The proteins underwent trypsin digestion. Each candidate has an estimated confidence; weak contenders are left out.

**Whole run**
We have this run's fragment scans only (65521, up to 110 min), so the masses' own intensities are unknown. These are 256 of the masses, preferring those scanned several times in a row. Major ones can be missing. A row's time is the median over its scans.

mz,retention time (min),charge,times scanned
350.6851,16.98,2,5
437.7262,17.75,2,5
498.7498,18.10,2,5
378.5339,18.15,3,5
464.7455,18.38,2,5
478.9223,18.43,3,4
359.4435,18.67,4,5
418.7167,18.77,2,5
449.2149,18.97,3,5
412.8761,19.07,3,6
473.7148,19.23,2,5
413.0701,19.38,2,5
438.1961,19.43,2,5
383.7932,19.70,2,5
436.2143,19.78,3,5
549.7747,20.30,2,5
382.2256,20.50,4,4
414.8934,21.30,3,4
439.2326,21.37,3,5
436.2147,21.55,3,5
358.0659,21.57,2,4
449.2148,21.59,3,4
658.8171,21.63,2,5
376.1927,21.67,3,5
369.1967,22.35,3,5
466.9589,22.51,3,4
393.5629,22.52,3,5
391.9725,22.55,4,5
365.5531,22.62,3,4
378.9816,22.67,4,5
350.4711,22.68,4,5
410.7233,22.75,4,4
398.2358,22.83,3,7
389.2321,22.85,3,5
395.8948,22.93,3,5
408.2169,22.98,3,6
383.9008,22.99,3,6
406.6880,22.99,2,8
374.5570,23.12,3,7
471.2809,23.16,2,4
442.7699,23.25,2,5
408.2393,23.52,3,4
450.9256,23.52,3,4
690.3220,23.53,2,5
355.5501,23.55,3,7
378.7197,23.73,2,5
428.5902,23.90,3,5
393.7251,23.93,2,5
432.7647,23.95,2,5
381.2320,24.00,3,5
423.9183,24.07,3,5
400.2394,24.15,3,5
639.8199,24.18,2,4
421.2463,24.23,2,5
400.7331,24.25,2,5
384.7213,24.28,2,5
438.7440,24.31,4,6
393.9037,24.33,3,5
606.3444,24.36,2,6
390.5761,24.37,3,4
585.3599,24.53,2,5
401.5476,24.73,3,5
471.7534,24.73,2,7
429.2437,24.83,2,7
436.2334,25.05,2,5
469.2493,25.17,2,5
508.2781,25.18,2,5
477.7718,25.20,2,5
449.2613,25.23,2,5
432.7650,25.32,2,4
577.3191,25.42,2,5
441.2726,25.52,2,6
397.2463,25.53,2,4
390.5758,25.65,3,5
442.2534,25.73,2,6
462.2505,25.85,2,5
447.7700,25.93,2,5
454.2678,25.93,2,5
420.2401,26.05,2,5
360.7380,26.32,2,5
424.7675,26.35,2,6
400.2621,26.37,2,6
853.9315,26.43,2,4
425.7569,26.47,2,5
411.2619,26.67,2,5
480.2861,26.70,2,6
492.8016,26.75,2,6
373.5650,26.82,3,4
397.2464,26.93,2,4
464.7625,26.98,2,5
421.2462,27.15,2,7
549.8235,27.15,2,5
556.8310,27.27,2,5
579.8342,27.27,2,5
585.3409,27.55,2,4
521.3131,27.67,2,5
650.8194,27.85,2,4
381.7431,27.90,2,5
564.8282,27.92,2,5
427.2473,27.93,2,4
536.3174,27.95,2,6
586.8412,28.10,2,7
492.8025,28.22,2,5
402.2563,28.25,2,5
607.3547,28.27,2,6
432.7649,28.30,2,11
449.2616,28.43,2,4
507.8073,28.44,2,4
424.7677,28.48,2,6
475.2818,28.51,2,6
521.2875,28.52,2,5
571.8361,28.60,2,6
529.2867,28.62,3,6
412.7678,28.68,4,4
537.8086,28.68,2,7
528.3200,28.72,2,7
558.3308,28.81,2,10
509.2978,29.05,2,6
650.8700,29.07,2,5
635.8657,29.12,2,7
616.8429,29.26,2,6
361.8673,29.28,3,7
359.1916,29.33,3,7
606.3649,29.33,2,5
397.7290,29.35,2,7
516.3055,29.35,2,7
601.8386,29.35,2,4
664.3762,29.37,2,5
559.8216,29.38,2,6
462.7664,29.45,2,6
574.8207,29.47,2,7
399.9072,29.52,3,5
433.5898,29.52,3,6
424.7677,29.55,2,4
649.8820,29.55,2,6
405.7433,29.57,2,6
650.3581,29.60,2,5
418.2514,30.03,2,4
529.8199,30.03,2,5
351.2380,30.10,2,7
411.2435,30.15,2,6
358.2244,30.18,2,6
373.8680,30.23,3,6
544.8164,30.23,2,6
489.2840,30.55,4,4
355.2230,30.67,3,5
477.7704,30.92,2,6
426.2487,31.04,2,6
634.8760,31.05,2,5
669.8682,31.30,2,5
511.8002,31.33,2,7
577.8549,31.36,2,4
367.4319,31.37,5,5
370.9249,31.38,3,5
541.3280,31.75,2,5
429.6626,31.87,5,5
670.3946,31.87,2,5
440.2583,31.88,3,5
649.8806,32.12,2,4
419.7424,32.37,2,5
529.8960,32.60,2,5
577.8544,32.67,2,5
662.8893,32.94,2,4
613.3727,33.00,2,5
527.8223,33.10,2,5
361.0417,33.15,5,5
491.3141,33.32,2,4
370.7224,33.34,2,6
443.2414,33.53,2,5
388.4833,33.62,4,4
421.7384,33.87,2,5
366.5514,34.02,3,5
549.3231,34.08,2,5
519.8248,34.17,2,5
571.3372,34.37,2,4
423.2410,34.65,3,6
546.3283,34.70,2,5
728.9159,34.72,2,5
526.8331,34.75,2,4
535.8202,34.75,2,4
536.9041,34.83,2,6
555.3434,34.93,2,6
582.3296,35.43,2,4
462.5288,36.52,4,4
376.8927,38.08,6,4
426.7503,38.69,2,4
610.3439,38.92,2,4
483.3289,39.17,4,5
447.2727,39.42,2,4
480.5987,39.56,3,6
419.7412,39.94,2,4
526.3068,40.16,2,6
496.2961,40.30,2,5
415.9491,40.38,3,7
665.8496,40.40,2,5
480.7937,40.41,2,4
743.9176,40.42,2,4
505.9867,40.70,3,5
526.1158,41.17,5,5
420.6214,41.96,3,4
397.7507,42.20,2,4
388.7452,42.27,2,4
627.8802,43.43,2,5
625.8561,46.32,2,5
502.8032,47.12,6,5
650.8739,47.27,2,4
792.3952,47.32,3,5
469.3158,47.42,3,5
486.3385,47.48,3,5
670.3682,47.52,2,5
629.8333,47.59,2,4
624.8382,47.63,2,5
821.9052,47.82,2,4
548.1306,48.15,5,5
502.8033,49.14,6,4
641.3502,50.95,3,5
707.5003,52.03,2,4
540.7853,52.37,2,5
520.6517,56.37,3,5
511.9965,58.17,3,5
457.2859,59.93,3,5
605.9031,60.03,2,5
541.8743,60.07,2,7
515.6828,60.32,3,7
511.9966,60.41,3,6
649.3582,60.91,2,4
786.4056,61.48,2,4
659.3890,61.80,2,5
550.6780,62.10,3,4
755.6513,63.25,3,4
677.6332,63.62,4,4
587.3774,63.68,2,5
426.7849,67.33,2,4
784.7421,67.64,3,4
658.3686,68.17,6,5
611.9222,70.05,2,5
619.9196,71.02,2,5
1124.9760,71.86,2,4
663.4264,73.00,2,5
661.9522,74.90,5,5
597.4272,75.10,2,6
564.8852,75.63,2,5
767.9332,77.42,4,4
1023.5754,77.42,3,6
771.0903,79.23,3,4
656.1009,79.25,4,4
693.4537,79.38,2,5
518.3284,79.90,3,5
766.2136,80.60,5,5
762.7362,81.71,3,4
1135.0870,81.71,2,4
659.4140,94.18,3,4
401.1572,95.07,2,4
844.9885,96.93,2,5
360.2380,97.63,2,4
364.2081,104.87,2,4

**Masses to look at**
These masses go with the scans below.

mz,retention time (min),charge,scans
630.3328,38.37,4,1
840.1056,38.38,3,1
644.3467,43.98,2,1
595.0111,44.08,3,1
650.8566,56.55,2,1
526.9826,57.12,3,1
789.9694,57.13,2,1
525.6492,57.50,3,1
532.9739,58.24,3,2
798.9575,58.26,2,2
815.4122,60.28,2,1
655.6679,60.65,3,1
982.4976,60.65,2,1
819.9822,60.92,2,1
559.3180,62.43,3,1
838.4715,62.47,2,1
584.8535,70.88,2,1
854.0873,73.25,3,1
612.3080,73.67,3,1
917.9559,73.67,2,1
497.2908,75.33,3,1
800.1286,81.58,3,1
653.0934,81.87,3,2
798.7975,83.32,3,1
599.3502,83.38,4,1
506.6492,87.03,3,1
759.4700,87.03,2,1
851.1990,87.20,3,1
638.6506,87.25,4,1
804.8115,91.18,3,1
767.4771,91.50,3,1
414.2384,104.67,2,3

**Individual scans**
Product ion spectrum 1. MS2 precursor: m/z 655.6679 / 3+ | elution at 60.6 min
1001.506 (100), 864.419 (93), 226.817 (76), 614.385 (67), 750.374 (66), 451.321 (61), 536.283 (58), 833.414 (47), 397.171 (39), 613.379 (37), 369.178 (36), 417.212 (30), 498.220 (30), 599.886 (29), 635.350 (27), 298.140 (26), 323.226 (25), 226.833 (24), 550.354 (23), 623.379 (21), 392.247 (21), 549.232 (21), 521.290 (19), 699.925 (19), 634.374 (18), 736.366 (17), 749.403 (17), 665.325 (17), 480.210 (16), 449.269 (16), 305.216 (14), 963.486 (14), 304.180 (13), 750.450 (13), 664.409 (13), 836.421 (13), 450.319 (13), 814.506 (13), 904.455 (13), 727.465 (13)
Labelled peaks: internal-PAE (298.140); cleaved tag (305.216); internal-APAE (369.178); b1 (392.247); y7(2+) (417.212); b2 (449.269); y4 (536.283); b3 (635.350); y5 (665.325); y6 (736.366); b4 (750.374); y7 (833.414); a5 (836.421); b5 (864.419); y8 (904.455); b6 (963.486); y9 (1001.506)
Best match: (+304.21)-SGWDNVPAPAEPTYR picked at isotope +1, 99%

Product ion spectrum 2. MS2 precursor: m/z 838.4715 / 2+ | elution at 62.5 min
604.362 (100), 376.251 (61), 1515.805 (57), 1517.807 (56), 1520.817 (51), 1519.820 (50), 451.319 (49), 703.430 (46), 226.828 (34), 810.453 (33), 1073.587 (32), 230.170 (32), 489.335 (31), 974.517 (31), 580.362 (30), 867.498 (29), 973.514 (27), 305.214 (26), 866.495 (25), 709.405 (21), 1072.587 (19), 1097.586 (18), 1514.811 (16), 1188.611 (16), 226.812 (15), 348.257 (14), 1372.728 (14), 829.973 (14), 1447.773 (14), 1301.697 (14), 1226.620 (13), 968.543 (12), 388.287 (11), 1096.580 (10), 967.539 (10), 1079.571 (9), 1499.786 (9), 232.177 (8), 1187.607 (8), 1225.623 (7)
Labelled peaks: cleaved tag (305.214); a1 (348.257); b1 (376.251); y1 (451.319); b2 (489.335); y2 (580.362); b3 (604.362); b4 (703.430); y3 (709.405); y4 (810.453); b5 (866.495); b6 (967.539); b6 13C (968.543); y5 (973.514); y5 13C (974.517); y6 (1072.587); b7 (1096.580); y7 (1187.607); b8 (1225.623)
Best match: (+304.21)-ALDVYTEEK(+304.21), 99%

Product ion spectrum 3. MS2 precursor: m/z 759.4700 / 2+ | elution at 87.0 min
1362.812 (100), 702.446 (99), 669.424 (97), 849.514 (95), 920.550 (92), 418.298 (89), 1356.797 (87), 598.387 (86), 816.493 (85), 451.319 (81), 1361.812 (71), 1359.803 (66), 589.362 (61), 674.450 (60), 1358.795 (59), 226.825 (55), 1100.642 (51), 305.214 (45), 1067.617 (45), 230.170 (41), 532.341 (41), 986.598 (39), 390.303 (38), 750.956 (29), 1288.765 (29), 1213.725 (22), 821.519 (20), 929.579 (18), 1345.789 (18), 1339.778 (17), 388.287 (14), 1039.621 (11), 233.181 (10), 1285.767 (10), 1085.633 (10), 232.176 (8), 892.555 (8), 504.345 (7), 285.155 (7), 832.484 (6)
Labelled peaks: internal-NGL (285.155); cleaved tag (305.214); a1 (390.303); b1 (418.298); y1 (451.319); a2 (504.345); b2 (532.341); b3 (589.362); y2 (598.387); y3 (669.424); a4 (674.450); b4 (702.446); parent-NH3(2+) (750.956); y4 (816.493); a5 (821.519); b5-NH3 (832.484); b5 (849.514); a6 (892.555); b6 (920.550); y5 (929.579); y6 (986.598); a7 (1039.621); b7 (1067.617); y7 (1100.642)
Best match: (+304.21)-LNGLFAFK(+304.21), 99%

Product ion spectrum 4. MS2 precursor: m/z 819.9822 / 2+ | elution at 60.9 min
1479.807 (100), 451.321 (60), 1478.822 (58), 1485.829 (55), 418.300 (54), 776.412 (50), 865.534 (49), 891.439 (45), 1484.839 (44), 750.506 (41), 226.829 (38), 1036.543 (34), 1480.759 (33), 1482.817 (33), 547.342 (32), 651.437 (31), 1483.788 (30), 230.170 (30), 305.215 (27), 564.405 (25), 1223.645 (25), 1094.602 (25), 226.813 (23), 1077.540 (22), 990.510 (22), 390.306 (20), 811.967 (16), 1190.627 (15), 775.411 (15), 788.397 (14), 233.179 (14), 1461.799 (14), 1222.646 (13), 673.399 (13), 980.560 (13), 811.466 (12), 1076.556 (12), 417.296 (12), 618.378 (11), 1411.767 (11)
Labelled peaks: cleaved tag (305.215); a1 (390.306); b1 (418.300); y1 (451.321); y2 (564.405); b3 (618.378); parent-NH3(2+) (811.466); parent-NH3(2+) 13C (811.967)
Best match: (+304.21)-LAEAQEELK(+304.21), 95%

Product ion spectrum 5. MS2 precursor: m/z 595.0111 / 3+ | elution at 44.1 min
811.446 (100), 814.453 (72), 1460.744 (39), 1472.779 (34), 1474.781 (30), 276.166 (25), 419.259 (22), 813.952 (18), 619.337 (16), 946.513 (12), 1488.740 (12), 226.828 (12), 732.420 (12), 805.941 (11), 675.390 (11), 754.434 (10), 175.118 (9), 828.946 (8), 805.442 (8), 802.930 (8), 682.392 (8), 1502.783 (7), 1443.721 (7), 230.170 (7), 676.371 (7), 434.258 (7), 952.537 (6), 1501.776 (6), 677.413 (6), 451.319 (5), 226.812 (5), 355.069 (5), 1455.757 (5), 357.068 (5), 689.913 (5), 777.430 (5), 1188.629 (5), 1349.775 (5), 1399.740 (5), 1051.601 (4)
Labelled peaks: y1 (175.118); y2 (276.166); y4(2+) (419.259); b1 (434.258); b3 (619.337); y9(2+) (675.390); b7(2+) (689.913); b4 (732.420); b8(2+) (754.434); b5-NH3 (814.453); b6 (946.513); y5 (952.537); y6 (1051.601); y9 (1349.775)
Best match: (+304.21)-EGQLVDK(+304.21)ETR, 99%

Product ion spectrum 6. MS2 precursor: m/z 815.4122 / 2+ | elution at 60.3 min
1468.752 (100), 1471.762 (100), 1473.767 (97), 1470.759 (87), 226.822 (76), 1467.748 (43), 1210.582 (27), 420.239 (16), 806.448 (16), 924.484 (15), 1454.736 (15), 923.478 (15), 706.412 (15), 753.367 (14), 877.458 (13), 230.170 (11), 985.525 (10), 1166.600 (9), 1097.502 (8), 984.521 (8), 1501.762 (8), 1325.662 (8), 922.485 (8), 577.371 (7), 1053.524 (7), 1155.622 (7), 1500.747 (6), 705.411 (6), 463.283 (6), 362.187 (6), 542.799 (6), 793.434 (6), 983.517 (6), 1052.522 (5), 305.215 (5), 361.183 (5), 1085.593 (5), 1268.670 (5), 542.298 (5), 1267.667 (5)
Labelled peaks: cleaved tag (305.215); b1 (420.239); y5 (753.367); b6 (877.458); y9 (1097.502); y10 (1210.582)
Best match: (+304.21)-DLGASEWQTYR, 90%

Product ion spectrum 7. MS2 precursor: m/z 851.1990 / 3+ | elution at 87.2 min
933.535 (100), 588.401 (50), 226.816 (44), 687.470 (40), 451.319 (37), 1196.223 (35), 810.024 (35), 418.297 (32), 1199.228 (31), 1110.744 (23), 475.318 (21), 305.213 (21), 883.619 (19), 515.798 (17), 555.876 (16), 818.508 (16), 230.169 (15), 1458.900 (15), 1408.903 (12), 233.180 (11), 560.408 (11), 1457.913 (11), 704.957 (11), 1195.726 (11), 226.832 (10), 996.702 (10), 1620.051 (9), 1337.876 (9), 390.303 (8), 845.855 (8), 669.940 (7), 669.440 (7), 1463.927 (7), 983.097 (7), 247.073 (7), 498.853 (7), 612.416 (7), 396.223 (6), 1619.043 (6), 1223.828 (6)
Labelled peaks: internal-MD (247.073); cleaved tag (305.213); a1 (390.303); internal-PIAN (396.223); b1 (418.297); y1 (451.319); b2 (475.318); y3(2+) (498.853); y4(2+) (555.876); a3 (560.408); b3 (588.401); y5(2+) (612.416); y6(2+) (669.440); y6(2+) 13C (669.940); b4 (687.470); y7(2+) (704.957); y9(2+) (810.024); b5 (818.508); y2 (883.619); b6 (933.535); y3 (996.702); y4 (1110.744); y5 (1223.828); y6 (1337.876); y7 (1408.903); y9 (1619.043); y9 13C (1620.051)
Best match: (+304.21)-LGIVMDPIANINIK(+304.21)K(+304.21), 99%

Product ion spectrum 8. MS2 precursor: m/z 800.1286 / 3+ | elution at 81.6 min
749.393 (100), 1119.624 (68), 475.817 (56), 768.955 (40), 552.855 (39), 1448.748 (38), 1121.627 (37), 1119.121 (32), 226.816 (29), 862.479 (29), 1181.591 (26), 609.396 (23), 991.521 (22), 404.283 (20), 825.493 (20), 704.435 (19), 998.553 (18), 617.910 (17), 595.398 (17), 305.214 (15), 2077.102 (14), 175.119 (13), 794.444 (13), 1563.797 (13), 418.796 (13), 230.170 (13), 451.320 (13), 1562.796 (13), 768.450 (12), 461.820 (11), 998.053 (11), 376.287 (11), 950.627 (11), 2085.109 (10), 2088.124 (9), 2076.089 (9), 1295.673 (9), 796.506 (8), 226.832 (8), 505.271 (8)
Labelled peaks: y1 (175.119); cleaved tag (305.214); a1 (376.287); b1 (404.283); b2(2+) (418.796); b3(2+) (475.817); y5 (505.271); b5(2+) (552.855); b6(2+) (609.396); b7(2+) (704.435); y7 (749.393); b8(2+) (768.955); b9(2+) (825.493); y8 (862.479); b3 (950.627); y9 (991.521); y15(2+) (998.053); y15(2+) 13C (998.553); y10 (1181.591); y13 (1448.748); y14 (1562.796); y14 13C (1563.797)
Best match: (+304.21)-VK(+304.21)NPGLW(+3.99)ELPFGTTAR, 90%

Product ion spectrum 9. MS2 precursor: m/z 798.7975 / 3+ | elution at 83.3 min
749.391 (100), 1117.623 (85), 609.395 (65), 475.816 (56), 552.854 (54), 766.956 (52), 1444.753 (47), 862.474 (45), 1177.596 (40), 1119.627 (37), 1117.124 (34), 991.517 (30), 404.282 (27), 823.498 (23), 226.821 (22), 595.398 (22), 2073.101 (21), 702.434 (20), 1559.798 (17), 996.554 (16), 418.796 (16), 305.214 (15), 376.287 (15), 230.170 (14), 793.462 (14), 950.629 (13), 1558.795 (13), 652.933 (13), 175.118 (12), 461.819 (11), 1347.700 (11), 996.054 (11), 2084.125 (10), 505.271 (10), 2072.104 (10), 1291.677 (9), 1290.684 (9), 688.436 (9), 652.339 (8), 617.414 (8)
Relative to scan 8, this peptide measures about 3.99 Da lighter. Shared peaks include scan 8's b3(2+), b5(2+), b6(2+), y1, y5, y7, y8 and y9. Shifted by that mass, divided by the ion's charge: that scan's b7(2+) to 702.434, b8(2+) to 766.956, b9(2+) to 823.498, y10 to 1177.596, y13 to 1444.753.
Labelled peaks: y1 (175.118); cleaved tag (305.214); a1 (376.287); b1 (404.282); b2(2+) (418.796); b3(2+) (475.816); y5 (505.271); b5(2+) (552.854); b6(2+) (609.395); y6 (652.339); b7(2+) (702.434); y7 (749.391); b8(2+) (766.956); b9(2+) (823.498); y8 (862.474); b3 (950.629); y9 (991.517); y15(2+) (996.054); y15(2+) 13C (996.554); y10 (1177.596); y11 (1290.684); y11 13C (1291.677); y12 (1347.700); y13 (1444.753); y14 (1558.795); y14 13C (1559.798)
Best match: (+304.21)-VK(+304.21)NPGLWELPFGTTAR, 99%

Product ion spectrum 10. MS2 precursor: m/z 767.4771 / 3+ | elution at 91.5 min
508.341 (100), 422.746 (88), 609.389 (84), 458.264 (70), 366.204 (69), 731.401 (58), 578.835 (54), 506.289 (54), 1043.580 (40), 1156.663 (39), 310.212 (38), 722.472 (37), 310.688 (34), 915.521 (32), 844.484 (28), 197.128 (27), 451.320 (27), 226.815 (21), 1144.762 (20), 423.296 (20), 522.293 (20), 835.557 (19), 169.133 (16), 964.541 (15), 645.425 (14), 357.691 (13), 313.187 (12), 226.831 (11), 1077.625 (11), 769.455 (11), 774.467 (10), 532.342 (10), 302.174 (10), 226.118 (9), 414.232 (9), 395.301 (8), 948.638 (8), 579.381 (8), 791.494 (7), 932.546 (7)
Labelled peaks: internal-PV-CO (169.133); internal-PV (197.128); internal-PQ (226.118); internal-LPV (310.212); internal-QLA (313.187); internal-LPVI (423.296); y1 (451.320); b2 (506.289); y2 (508.341); y3 (609.389); y4 (722.472); b4 (731.401); y5 (835.557); b5 (844.484); b6 (915.521); y6 (948.638); b7 (1043.580); y8 (1144.762); b8 (1156.663)
Best match: (+304.21)-SNPQLAQLPVILLTGK(+304.21), 99%

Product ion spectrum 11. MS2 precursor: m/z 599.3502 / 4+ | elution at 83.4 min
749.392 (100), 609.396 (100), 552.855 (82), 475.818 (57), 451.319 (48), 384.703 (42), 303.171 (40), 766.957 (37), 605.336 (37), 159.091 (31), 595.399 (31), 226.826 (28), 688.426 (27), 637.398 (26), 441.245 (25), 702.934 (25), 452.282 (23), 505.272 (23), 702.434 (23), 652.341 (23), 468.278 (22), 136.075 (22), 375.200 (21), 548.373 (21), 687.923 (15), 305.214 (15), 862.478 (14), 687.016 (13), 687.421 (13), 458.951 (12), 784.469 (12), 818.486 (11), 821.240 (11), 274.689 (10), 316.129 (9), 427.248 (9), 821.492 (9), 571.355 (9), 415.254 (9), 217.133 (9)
The same neutral mass as scan 9, at another charge and at about the same time. Shared peaks include scan 9's b5(2+), b6(2+), b7(2+), b8(2+), y5, y6, y7 and y8.
Labelled peaks: W immonium (159.091); cleaved tag (305.214); internal-WE (316.129); y7(2+) (375.200); b3(2+) (475.818); y5 (505.272); b5(2+) (552.855); b6(2+) (609.396); y6 (652.341); b7(2+) (702.434); b7(2+) 13C (702.934); y7 (749.392); b8(2+) (766.957); y8 (862.478)
Best match: (+304.21)-VK(+304.21)NPGLWELPFGTTAR, 99%

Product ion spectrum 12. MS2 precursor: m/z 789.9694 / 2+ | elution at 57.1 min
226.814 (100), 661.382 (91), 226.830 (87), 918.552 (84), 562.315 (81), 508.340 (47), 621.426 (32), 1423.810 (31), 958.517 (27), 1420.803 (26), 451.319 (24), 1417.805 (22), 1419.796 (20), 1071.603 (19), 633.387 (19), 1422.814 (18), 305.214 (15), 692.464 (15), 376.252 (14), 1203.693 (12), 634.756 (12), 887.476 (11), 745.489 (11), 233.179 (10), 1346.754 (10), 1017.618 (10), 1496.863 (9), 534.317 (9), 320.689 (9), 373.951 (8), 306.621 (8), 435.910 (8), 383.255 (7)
Labelled peaks: cleaved tag (305.214); b1 (376.252); y1 (451.319); y2 (508.340); a3 (534.317); b3 (562.315); y3 (621.426); a4 (633.387); b4 (661.382); y4 (692.464); b6 (887.476); y6 (918.552); b7 (958.517); y7 (1017.618); b8 (1071.603); y9 (1203.693)
Best match: (+304.21)-AGEVPEAIGK(+304.21), 99%

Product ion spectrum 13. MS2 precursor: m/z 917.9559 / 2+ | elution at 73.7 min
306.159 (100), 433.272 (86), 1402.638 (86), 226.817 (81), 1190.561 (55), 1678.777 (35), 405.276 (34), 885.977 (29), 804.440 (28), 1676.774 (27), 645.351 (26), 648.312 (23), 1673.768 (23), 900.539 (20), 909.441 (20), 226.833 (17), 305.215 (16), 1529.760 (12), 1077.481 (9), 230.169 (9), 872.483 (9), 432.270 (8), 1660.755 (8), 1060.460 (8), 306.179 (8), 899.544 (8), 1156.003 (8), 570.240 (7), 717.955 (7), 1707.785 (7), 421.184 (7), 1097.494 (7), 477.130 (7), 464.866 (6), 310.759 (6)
Labelled peaks: cleaved tag (305.215); y2 (306.159); a1 (405.276); y3 (421.184); b1 (433.272); b3 (645.351); y5 (648.312); b5 (872.483); parent-NH3(2+) (909.441); y8 (1077.481); y9 (1190.561); y11 (1402.638); b10 (1529.760)
Best match: (+304.21)-QPDLNWENLDMR, 99%

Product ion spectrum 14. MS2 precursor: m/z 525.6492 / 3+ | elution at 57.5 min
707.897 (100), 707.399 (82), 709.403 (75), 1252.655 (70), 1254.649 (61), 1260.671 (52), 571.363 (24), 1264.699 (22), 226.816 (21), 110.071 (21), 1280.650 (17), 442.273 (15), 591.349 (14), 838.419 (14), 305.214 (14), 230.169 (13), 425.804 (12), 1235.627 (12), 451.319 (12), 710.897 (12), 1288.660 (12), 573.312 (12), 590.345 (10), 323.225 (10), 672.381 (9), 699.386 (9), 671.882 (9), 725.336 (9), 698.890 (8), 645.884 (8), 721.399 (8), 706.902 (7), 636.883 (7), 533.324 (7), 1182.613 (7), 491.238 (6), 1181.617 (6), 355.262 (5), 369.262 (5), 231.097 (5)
Labelled peaks: cleaved tag (305.214); b1(2+) (369.262); b2(2+) (425.804); y4 (491.238); b5(2+) (571.363); b6(2+) (636.883); y6 (725.336); y7 (838.419)
Best match: (+304.21)-K(+304.21)LFSGMQR, 90%

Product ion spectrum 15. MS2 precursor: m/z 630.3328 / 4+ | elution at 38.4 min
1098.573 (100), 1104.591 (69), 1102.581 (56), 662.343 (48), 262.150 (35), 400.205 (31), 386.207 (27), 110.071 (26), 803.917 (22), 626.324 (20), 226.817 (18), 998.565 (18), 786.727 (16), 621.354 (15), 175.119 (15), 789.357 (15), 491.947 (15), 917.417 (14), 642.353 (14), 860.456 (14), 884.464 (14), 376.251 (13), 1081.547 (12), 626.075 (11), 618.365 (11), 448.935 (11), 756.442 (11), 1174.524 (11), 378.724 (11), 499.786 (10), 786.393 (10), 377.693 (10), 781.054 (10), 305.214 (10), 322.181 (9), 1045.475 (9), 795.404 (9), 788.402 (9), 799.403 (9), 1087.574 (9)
Labelled peaks: H immonium (110.071); y1 (175.119); cleaved tag (305.214); b4(2+) (400.205); b6(3+) (448.935); b7(3+) (491.947); parent-NH3(4+) (626.075); parent-NH3(4+) 13C (626.324); b3 (662.343); y6 (789.357); y10-NH3(2+) (795.404); b4 (799.403); y10(2+) (803.917); y11(2+) (860.456); y7 (917.417); y8 (1045.475); y9 (1174.524)
Best match: (+304.21)-ENNHLK(+304.21)EQQNGWQER, 99%

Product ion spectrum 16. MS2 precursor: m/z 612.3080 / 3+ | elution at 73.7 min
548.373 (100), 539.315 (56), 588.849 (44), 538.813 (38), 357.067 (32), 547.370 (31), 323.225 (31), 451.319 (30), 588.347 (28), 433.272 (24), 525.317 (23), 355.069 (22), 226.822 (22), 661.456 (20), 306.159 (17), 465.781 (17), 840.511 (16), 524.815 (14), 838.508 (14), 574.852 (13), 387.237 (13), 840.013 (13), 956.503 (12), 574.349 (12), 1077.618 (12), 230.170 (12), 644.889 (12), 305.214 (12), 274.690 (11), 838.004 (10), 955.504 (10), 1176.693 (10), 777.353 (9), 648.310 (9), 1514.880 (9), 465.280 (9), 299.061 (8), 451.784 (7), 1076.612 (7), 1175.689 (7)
The same neutral mass as scan 13, at another charge and at about the same time. The peaks in common include that scan's b1, y2 and y5.
Labelled peaks: cleaved tag (305.214); y2 (306.159); b1 (433.272); y5 (648.310); y6 (777.353)
Best match: (+304.21)-QPDLNWENLDMR, 90%

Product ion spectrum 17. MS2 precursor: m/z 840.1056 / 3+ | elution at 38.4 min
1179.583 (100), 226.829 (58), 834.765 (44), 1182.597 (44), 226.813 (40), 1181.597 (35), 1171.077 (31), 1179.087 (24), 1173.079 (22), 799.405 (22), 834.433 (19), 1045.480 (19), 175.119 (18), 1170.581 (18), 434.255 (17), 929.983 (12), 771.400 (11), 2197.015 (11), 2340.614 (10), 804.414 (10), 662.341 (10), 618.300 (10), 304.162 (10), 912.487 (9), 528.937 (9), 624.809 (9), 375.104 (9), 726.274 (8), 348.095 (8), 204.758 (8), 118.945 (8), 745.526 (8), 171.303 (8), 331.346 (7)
Same neutral mass as scan 15, in a different charge state and at about the same time. Recurring here: that scan's b3, b4, y1 and y8.
Labelled peaks: y1 (175.119); y2 (304.162); b1 (434.255); y4 (618.300); b3 (662.341); b4 (799.405); parent-NH3(3+) (834.433); parent-NH3(3+) 13C (834.765); b5 (912.487); y8 (1045.480)
Best match: (+304.21)-ENNHLK(+304.21)EQQNGWQER, 99%

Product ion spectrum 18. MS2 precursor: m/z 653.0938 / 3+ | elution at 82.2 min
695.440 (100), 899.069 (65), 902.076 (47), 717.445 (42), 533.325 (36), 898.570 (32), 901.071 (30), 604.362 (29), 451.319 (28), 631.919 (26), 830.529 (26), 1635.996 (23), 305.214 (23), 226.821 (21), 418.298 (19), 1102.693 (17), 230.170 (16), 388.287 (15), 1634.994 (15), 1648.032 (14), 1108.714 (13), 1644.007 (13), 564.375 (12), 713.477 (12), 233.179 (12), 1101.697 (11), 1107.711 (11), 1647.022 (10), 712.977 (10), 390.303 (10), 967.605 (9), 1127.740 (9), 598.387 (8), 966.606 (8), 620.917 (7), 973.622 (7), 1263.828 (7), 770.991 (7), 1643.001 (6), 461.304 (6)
Labelled peaks: cleaved tag (305.214); a1 (390.303); b1 (418.298); y1 (451.319); b2 (533.325); y4(2+) (564.375); y2 (598.387); b3 (604.362); y5(2+) (620.917); b6(2+) (631.919); y3 (695.440); y7(2+) (712.977); y7(2+) 13C (713.477); b4 (717.445); b5 (830.529); y4 (1127.740)
Best match: (+304.21)-IDAIIK(+304.21)PFK(+304.21), 99%

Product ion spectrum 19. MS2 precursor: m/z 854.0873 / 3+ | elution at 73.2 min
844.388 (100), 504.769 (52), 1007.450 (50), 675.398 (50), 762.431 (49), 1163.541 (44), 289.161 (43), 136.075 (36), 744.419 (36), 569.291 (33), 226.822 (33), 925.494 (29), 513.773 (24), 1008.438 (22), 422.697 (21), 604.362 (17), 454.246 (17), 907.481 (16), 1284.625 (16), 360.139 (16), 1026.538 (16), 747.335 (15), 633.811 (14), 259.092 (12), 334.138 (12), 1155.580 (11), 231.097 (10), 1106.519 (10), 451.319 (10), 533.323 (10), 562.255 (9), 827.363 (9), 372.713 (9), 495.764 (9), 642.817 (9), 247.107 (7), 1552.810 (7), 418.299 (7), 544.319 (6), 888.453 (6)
Labelled peaks: Y immonium (136.075); internal-TE (231.097); internal-EE (259.092); y2 (289.161); internal-TEE (360.139); b1 (418.299); y8(2+) (422.697); b2 (533.323); y5 (562.255); b3 (604.362); b4 (675.398); b5-H2O (744.419); y7 (747.335); b5 (762.431); y8-NH3 (827.363); y8 (844.388); b6-H2O (907.481); b6 (925.494); y9 (1007.450); b7 (1026.538); y10 (1106.519); b8 (1155.580); y11 (1163.541); b9 (1284.625)
Best match: (+304.21)-LDAASYTEELGVYPGQSADNR, 99%

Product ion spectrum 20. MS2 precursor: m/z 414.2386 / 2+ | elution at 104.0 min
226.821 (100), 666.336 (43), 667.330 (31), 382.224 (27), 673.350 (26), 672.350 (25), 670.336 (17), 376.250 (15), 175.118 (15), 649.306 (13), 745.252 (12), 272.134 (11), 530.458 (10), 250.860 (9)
Labelled peaks: no ion series assigned
Best match: no peptide assigned

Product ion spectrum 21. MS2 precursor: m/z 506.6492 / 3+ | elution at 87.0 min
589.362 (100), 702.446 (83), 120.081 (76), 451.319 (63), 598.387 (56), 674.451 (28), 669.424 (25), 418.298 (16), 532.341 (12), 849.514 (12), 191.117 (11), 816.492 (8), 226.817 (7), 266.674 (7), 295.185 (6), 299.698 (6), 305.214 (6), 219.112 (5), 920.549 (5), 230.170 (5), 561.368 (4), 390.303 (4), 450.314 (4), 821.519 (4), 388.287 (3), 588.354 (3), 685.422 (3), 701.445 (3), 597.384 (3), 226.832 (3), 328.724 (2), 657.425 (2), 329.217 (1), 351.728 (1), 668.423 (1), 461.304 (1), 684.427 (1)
The same neutral mass as scan 3, at another charge and at about the same time. Shared peaks include scan 3's b3, b4, b5, b6, y1, y2, y3 and y4.
Labelled peaks: F immonium (120.081); internal-FA-CO (191.117); internal-FA (219.112); y2(2+) (299.698); cleaved tag (305.214); a1 (390.303); b1 (418.298); y1 (451.319); b2 (532.341); a3 (561.368); b3 (589.362); y2 (598.387); y3 (669.424); a4 (674.451); b4-NH3 (685.422); b4 (702.446); y4 (816.492); a5 (821.519); b5 (849.514); b6 (920.549)
Best match: (+304.21)-LNGLFAFK(+304.21), 99%

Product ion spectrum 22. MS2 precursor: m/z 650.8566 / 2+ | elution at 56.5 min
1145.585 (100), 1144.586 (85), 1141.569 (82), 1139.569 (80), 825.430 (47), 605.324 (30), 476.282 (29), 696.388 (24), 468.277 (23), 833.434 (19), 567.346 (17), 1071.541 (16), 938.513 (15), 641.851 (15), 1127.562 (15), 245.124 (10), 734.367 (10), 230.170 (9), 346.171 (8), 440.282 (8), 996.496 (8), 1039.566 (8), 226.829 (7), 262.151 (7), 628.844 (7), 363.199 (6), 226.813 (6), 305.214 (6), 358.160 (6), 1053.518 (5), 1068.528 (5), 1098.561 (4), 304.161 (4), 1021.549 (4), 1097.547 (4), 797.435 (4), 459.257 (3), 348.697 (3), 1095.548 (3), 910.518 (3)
Labelled peaks: y2-NH3 (245.124); y2 (262.151); cleaved tag (305.214); y3-NH3 (346.171); internal-VEE (358.160); y3 (363.199); a1 (440.282); y4-NH3 (459.257); b1 (468.277); y4 (476.282); b2 (567.346); y5 (605.324); parent-H2O(2+) (641.851); b3 (696.388); y6 (734.367); a4 (797.435); b4 (825.430); y7 (833.434); a5 (910.518); b5 (938.513); b6-H2O (1021.549); b6 (1039.566)
Best match: (+304.21)-YVEELTSR, 99%

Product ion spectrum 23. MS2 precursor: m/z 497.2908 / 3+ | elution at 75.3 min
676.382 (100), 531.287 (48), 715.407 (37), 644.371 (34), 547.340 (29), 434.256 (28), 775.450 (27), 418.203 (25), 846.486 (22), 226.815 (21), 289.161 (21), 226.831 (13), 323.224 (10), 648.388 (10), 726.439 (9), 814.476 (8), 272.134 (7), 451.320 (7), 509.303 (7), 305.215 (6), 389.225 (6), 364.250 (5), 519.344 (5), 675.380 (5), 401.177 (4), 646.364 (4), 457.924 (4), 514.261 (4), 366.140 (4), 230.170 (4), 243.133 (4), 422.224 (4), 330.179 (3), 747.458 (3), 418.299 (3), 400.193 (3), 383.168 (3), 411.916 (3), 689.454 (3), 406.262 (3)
Labelled peaks: internal-LE (243.133); y2-NH3 (272.134); y2 (289.161); cleaved tag (305.215); y3-H2O (400.193); y3-NH3 (401.177); a1 (406.262); y3 (418.203); b1 (434.256); y4-NH3 (514.261); a2 (519.344); y4 (531.287); b2 (547.340); y5 (644.371); a3 (648.388); b3 (676.382); y6 (715.407); a4 (747.458); b4 (775.450); y7 (814.476); b5 (846.486)
Best match: (+304.21)-ELEVALLENR, 99%

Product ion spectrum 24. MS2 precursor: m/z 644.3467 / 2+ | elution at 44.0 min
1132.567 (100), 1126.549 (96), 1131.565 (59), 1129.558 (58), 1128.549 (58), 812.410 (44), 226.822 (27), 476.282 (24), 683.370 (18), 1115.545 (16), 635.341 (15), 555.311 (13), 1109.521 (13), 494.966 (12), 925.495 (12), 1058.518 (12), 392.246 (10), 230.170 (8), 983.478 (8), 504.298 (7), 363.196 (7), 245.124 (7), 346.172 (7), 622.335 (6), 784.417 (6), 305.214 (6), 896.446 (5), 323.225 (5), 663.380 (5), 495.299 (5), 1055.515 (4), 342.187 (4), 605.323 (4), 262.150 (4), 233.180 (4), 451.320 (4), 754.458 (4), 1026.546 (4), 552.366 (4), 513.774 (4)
Labelled peaks: y2-NH3 (245.124); y2 (262.150); cleaved tag (305.214); y3-NH3 (346.172); y3 (363.196); b1 (392.246); y4 (476.282); b2 (555.311); y5 (605.323); parent-H2O(2+) (635.341); b3 (683.370); a4 (784.417); b4 (812.410); y7 (896.446); b5 (925.495); b6 (1026.546)
Best match: (+304.21)-SYQELTSR, 99%

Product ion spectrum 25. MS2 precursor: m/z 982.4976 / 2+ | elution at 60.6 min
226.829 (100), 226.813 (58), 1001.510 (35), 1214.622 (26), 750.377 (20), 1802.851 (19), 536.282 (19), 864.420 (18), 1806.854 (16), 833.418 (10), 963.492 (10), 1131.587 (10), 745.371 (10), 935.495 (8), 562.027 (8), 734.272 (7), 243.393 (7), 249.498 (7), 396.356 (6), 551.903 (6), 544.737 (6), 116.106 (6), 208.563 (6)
Labelled peaks: y4 (536.282); b4 (750.377); y7 (833.418); b5 (864.420); a6 (935.495); b6 (963.492); y9 (1001.510); b8 (1131.587); y11 (1214.622)
Best match: (+304.21)-SGWDNVPAPAEPTYR, 90%

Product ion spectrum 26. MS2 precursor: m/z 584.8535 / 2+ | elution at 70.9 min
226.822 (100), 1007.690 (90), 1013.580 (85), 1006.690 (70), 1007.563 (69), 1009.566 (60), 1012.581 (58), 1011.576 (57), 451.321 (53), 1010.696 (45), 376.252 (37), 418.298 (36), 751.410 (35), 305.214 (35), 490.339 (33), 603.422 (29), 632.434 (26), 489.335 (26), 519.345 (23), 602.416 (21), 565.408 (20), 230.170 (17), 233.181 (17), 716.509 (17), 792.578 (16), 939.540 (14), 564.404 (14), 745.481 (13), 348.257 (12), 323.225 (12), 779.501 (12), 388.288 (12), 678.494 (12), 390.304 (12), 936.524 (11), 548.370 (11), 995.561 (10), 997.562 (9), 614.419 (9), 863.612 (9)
Labelled peaks: cleaved tag (305.214); a1 (390.304); b1 (418.298); b2 (519.345); b3-H2O (614.419); b3 (632.434); y7 (751.410); b4 (779.501)
Best match: (+304.21)-ITLFASGR, 65%

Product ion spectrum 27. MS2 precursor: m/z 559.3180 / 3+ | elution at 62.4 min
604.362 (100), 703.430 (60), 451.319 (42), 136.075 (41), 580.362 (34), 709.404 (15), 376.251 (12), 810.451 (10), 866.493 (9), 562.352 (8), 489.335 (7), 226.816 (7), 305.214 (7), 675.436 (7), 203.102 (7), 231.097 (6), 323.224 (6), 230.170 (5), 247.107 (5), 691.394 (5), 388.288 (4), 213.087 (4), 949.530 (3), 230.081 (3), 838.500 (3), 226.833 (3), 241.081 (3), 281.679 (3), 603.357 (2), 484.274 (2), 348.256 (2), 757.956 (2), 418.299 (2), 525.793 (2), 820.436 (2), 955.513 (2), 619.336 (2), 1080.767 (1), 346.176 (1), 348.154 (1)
Same neutral mass as scan 2, at another charge and at about the same time. Recurring here: that scan's b2, b3, b4, b5, y1, y2, y3 and y4.
Labelled peaks: Y immonium (136.075); internal-TE-CO (203.102); internal-TE-H2O (213.087); internal-TE (231.097); y2-H2O(2+) (281.679); cleaved tag (305.214); a1 (348.256); b1 (376.251); y1 (451.319); b2 (489.335); y2-H2O (562.352); y2 (580.362); b3 (604.362); a4 (675.436); y3-H2O (691.394); b4 (703.430); y3 (709.404); y4 (810.451); a5 (838.500); b5 (866.493); b6-H2O (949.530); y5-H2O (955.513)
Best match: (+304.21)-ALDVYTEEK(+304.21), 99%

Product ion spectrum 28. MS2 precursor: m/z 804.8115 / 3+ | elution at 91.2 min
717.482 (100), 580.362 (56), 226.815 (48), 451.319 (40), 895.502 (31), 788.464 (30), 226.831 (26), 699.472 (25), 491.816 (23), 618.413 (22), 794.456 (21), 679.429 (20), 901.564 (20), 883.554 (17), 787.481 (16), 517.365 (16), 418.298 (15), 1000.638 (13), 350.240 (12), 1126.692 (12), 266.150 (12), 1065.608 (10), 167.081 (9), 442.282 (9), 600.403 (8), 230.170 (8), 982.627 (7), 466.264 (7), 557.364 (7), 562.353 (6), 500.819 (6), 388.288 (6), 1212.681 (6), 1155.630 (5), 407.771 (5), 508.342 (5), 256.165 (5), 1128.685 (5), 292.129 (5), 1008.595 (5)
Labelled peaks: internal-SFG (292.129); b1 (418.298); y1 (451.319); b2 (517.365); y2-H2O (562.353); y2 (580.362); b3-H2O (600.403); b3 (618.413); y3 (679.429); b4-H2O (699.472); b4 (717.482); y4 (794.456); b6-H2O (883.554); y5 (895.502); b6 (901.564); b7-H2O (982.627); b7 (1000.638); y6 (1008.595); y7 (1065.608); y8 (1212.681)
Best match: (+304.21)-IVTVPSVISFGITDVEK(+304.21), 99%

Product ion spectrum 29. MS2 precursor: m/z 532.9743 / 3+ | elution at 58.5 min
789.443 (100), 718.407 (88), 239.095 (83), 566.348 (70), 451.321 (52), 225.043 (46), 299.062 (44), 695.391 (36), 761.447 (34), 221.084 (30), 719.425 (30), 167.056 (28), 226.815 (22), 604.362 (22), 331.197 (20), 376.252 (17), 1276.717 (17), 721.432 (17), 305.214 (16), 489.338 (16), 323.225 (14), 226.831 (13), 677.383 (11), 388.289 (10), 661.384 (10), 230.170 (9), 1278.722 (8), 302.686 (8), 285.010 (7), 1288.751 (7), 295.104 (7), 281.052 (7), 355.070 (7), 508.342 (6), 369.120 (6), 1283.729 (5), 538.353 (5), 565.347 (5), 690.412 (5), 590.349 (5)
Labelled peaks: cleaved tag (305.214); b1 (376.252); y1 (451.321); b2 (489.338); y2 (566.348); b3 (604.362); b4 (661.384); y3-H2O (677.383); a5 (690.412); y3 (695.391); b5 (718.407); a6 (761.447); b6 (789.443)
Best match: (+304.21)-ALDGGALEDK(+304.21), 99%

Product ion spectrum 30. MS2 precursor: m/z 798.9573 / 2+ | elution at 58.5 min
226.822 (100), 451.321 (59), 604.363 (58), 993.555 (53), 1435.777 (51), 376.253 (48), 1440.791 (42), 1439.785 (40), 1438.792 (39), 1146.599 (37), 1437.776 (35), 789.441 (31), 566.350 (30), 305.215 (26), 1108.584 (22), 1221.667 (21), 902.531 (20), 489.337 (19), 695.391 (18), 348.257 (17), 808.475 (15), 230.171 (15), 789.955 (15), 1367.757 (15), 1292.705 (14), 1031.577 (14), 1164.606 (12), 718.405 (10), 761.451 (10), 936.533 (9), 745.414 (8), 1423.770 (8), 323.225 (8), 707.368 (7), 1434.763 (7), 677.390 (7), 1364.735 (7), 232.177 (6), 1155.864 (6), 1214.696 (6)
Same neutral mass as scan 29, at another charge and at about the same time. Shared peaks include that scan's b1, b2, b3, b5, b6, y1, y2 and y3.
Labelled peaks: cleaved tag (305.215); a1 (348.257); b1 (376.253); y1 (451.321); b2 (489.337); y2 (566.350); b3 (604.363); y3 (695.391); b5 (718.405); a6 (761.451); b6 (789.441); parent-H2O(2+) (789.955); y4 (808.475); b7 (902.531); y6 (936.533); y7 (993.555); b8 (1031.577); y8 (1108.584); b9 (1146.599); y9 (1221.667)
Best match: (+304.21)-ALDGGALEDK(+304.21), 99%

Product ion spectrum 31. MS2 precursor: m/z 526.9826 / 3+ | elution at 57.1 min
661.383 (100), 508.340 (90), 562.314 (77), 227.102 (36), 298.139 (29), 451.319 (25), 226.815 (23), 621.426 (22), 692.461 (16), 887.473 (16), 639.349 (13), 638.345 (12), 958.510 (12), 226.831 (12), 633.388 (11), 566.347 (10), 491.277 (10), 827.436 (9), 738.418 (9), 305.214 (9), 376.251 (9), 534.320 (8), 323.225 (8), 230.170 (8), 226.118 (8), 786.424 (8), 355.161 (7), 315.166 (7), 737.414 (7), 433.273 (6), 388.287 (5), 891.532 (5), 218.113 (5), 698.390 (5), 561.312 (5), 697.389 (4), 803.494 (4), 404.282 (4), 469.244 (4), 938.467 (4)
The same neutral mass as scan 12, at another charge and at about the same time. Recurring here: that scan's b3, b4, b6, b7, y1, y2, y3 and y4.
Labelled peaks: internal-PE (227.102); internal-PEA (298.139); cleaved tag (305.214); b1 (376.251); b2 (433.273); y1 (451.319); y2 (508.340); a3 (534.320); b3 (562.314); y3 (621.426); a4 (633.388); b4 (661.383); y4 (692.461); y5-H2O (803.494); b6 (887.473); b7 (958.510)
Best match: (+304.21)-AGEVPEAIGK(+304.21), 99%

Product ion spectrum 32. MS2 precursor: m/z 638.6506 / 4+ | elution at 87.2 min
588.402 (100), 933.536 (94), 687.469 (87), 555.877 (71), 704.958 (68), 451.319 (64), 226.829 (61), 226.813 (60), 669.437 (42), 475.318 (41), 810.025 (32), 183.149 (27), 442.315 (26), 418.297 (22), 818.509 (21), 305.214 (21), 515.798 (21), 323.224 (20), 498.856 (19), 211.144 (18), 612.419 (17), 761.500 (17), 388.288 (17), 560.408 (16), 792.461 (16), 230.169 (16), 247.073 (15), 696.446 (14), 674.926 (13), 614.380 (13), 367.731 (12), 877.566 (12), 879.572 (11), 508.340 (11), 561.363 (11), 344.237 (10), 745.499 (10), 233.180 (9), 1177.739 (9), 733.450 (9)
Same neutral mass as scan 7, at another charge and at about the same time. The peaks in common include that scan's b6, y1, y3(2+), y4(2+), y5(2+), y6(2+), y7(2+) and y9(2+).
Labelled peaks: internal-PI-CO (183.149); internal-PI (211.144); internal-MD (247.073); cleaved tag (305.214); b1 (418.297); y2(2+) (442.315); y1 (451.319); b2 (475.318); y3(2+) (498.856); y4(2+) (555.877); a3 (560.408); b3 (588.402); y5(2+) (612.419); y6(2+) (669.437); b4 (687.469); y7-NH3(2+) (696.446); y7(2+) (704.958); y8(2+) (761.500); y9(2+) (810.025); b5 (818.509); b6 (933.536)
Best match: (+304.21)-LGIVMDPIANINIK(+304.21)K(+304.21), 99%

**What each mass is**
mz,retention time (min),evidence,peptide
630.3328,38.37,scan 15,(+304.21)-ENNHLK(+304.21)EQQNGWQER
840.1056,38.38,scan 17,(+304.21)-ENNHLK(+304.21)EQQNGWQER
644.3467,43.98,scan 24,(+304.21)-SYQELTSR
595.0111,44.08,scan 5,(+304.21)-EGQLVDK(+304.21)ETR
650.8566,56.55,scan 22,(+304.21)-YVEELTSR
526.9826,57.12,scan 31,(+304.21)-AGEVPEAIGK(+304.21)
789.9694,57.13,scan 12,(+304.21)-AGEVPEAIGK(+304.21)
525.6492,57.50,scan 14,(+304.21)-K(+304.21)LFSGMQR
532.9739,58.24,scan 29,(+304.21)-ALDGGALEDK(+304.21)
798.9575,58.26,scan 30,(+304.21)-ALDGGALEDK(+304.21)
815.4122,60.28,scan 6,(+304.21)-DLGASEWQTYR
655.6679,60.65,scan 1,(+304.21)-SGWDNVPAPAEPTYR picked at isotope +1
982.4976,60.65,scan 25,(+304.21)-SGWDNVPAPAEPTYR
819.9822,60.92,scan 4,(+304.21)-LAEAQEELK(+304.21)
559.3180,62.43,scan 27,(+304.21)-ALDVYTEEK(+304.21)
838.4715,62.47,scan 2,(+304.21)-ALDVYTEEK(+304.21)
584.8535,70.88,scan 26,(+304.21)-ITLFASGR (uncertain)
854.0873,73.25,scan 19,(+304.21)-LDAASYTEELGVYPGQSADNR
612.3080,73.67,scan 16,(+304.21)-QPDLNWENLDMR
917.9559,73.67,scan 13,(+304.21)-QPDLNWENLDMR
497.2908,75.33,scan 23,(+304.21)-ELEVALLENR
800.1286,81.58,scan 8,(+304.21)-VK(+304.21)NPGLW(+3.99)ELPFGTTAR
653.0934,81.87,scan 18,(+304.21)-IDAIIK(+304.21)PFK(+304.21)
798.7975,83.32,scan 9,(+304.21)-VK(+304.21)NPGLWELPFGTTAR
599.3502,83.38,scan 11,(+304.21)-VK(+304.21)NPGLWELPFGTTAR
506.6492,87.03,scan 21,(+304.21)-LNGLFAFK(+304.21)
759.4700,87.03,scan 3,(+304.21)-LNGLFAFK(+304.21)
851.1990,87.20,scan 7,(+304.21)-LGIVMDPIANINIK(+304.21)K(+304.21)
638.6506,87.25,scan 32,(+304.21)-LGIVMDPIANINIK(+304.21)K(+304.21)
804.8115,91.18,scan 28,(+304.21)-IVTVPSVISFGITDVEK(+304.21)
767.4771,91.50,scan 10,(+304.21)-SNPQLAQLPVILLTGK(+304.21)
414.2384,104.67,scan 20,no label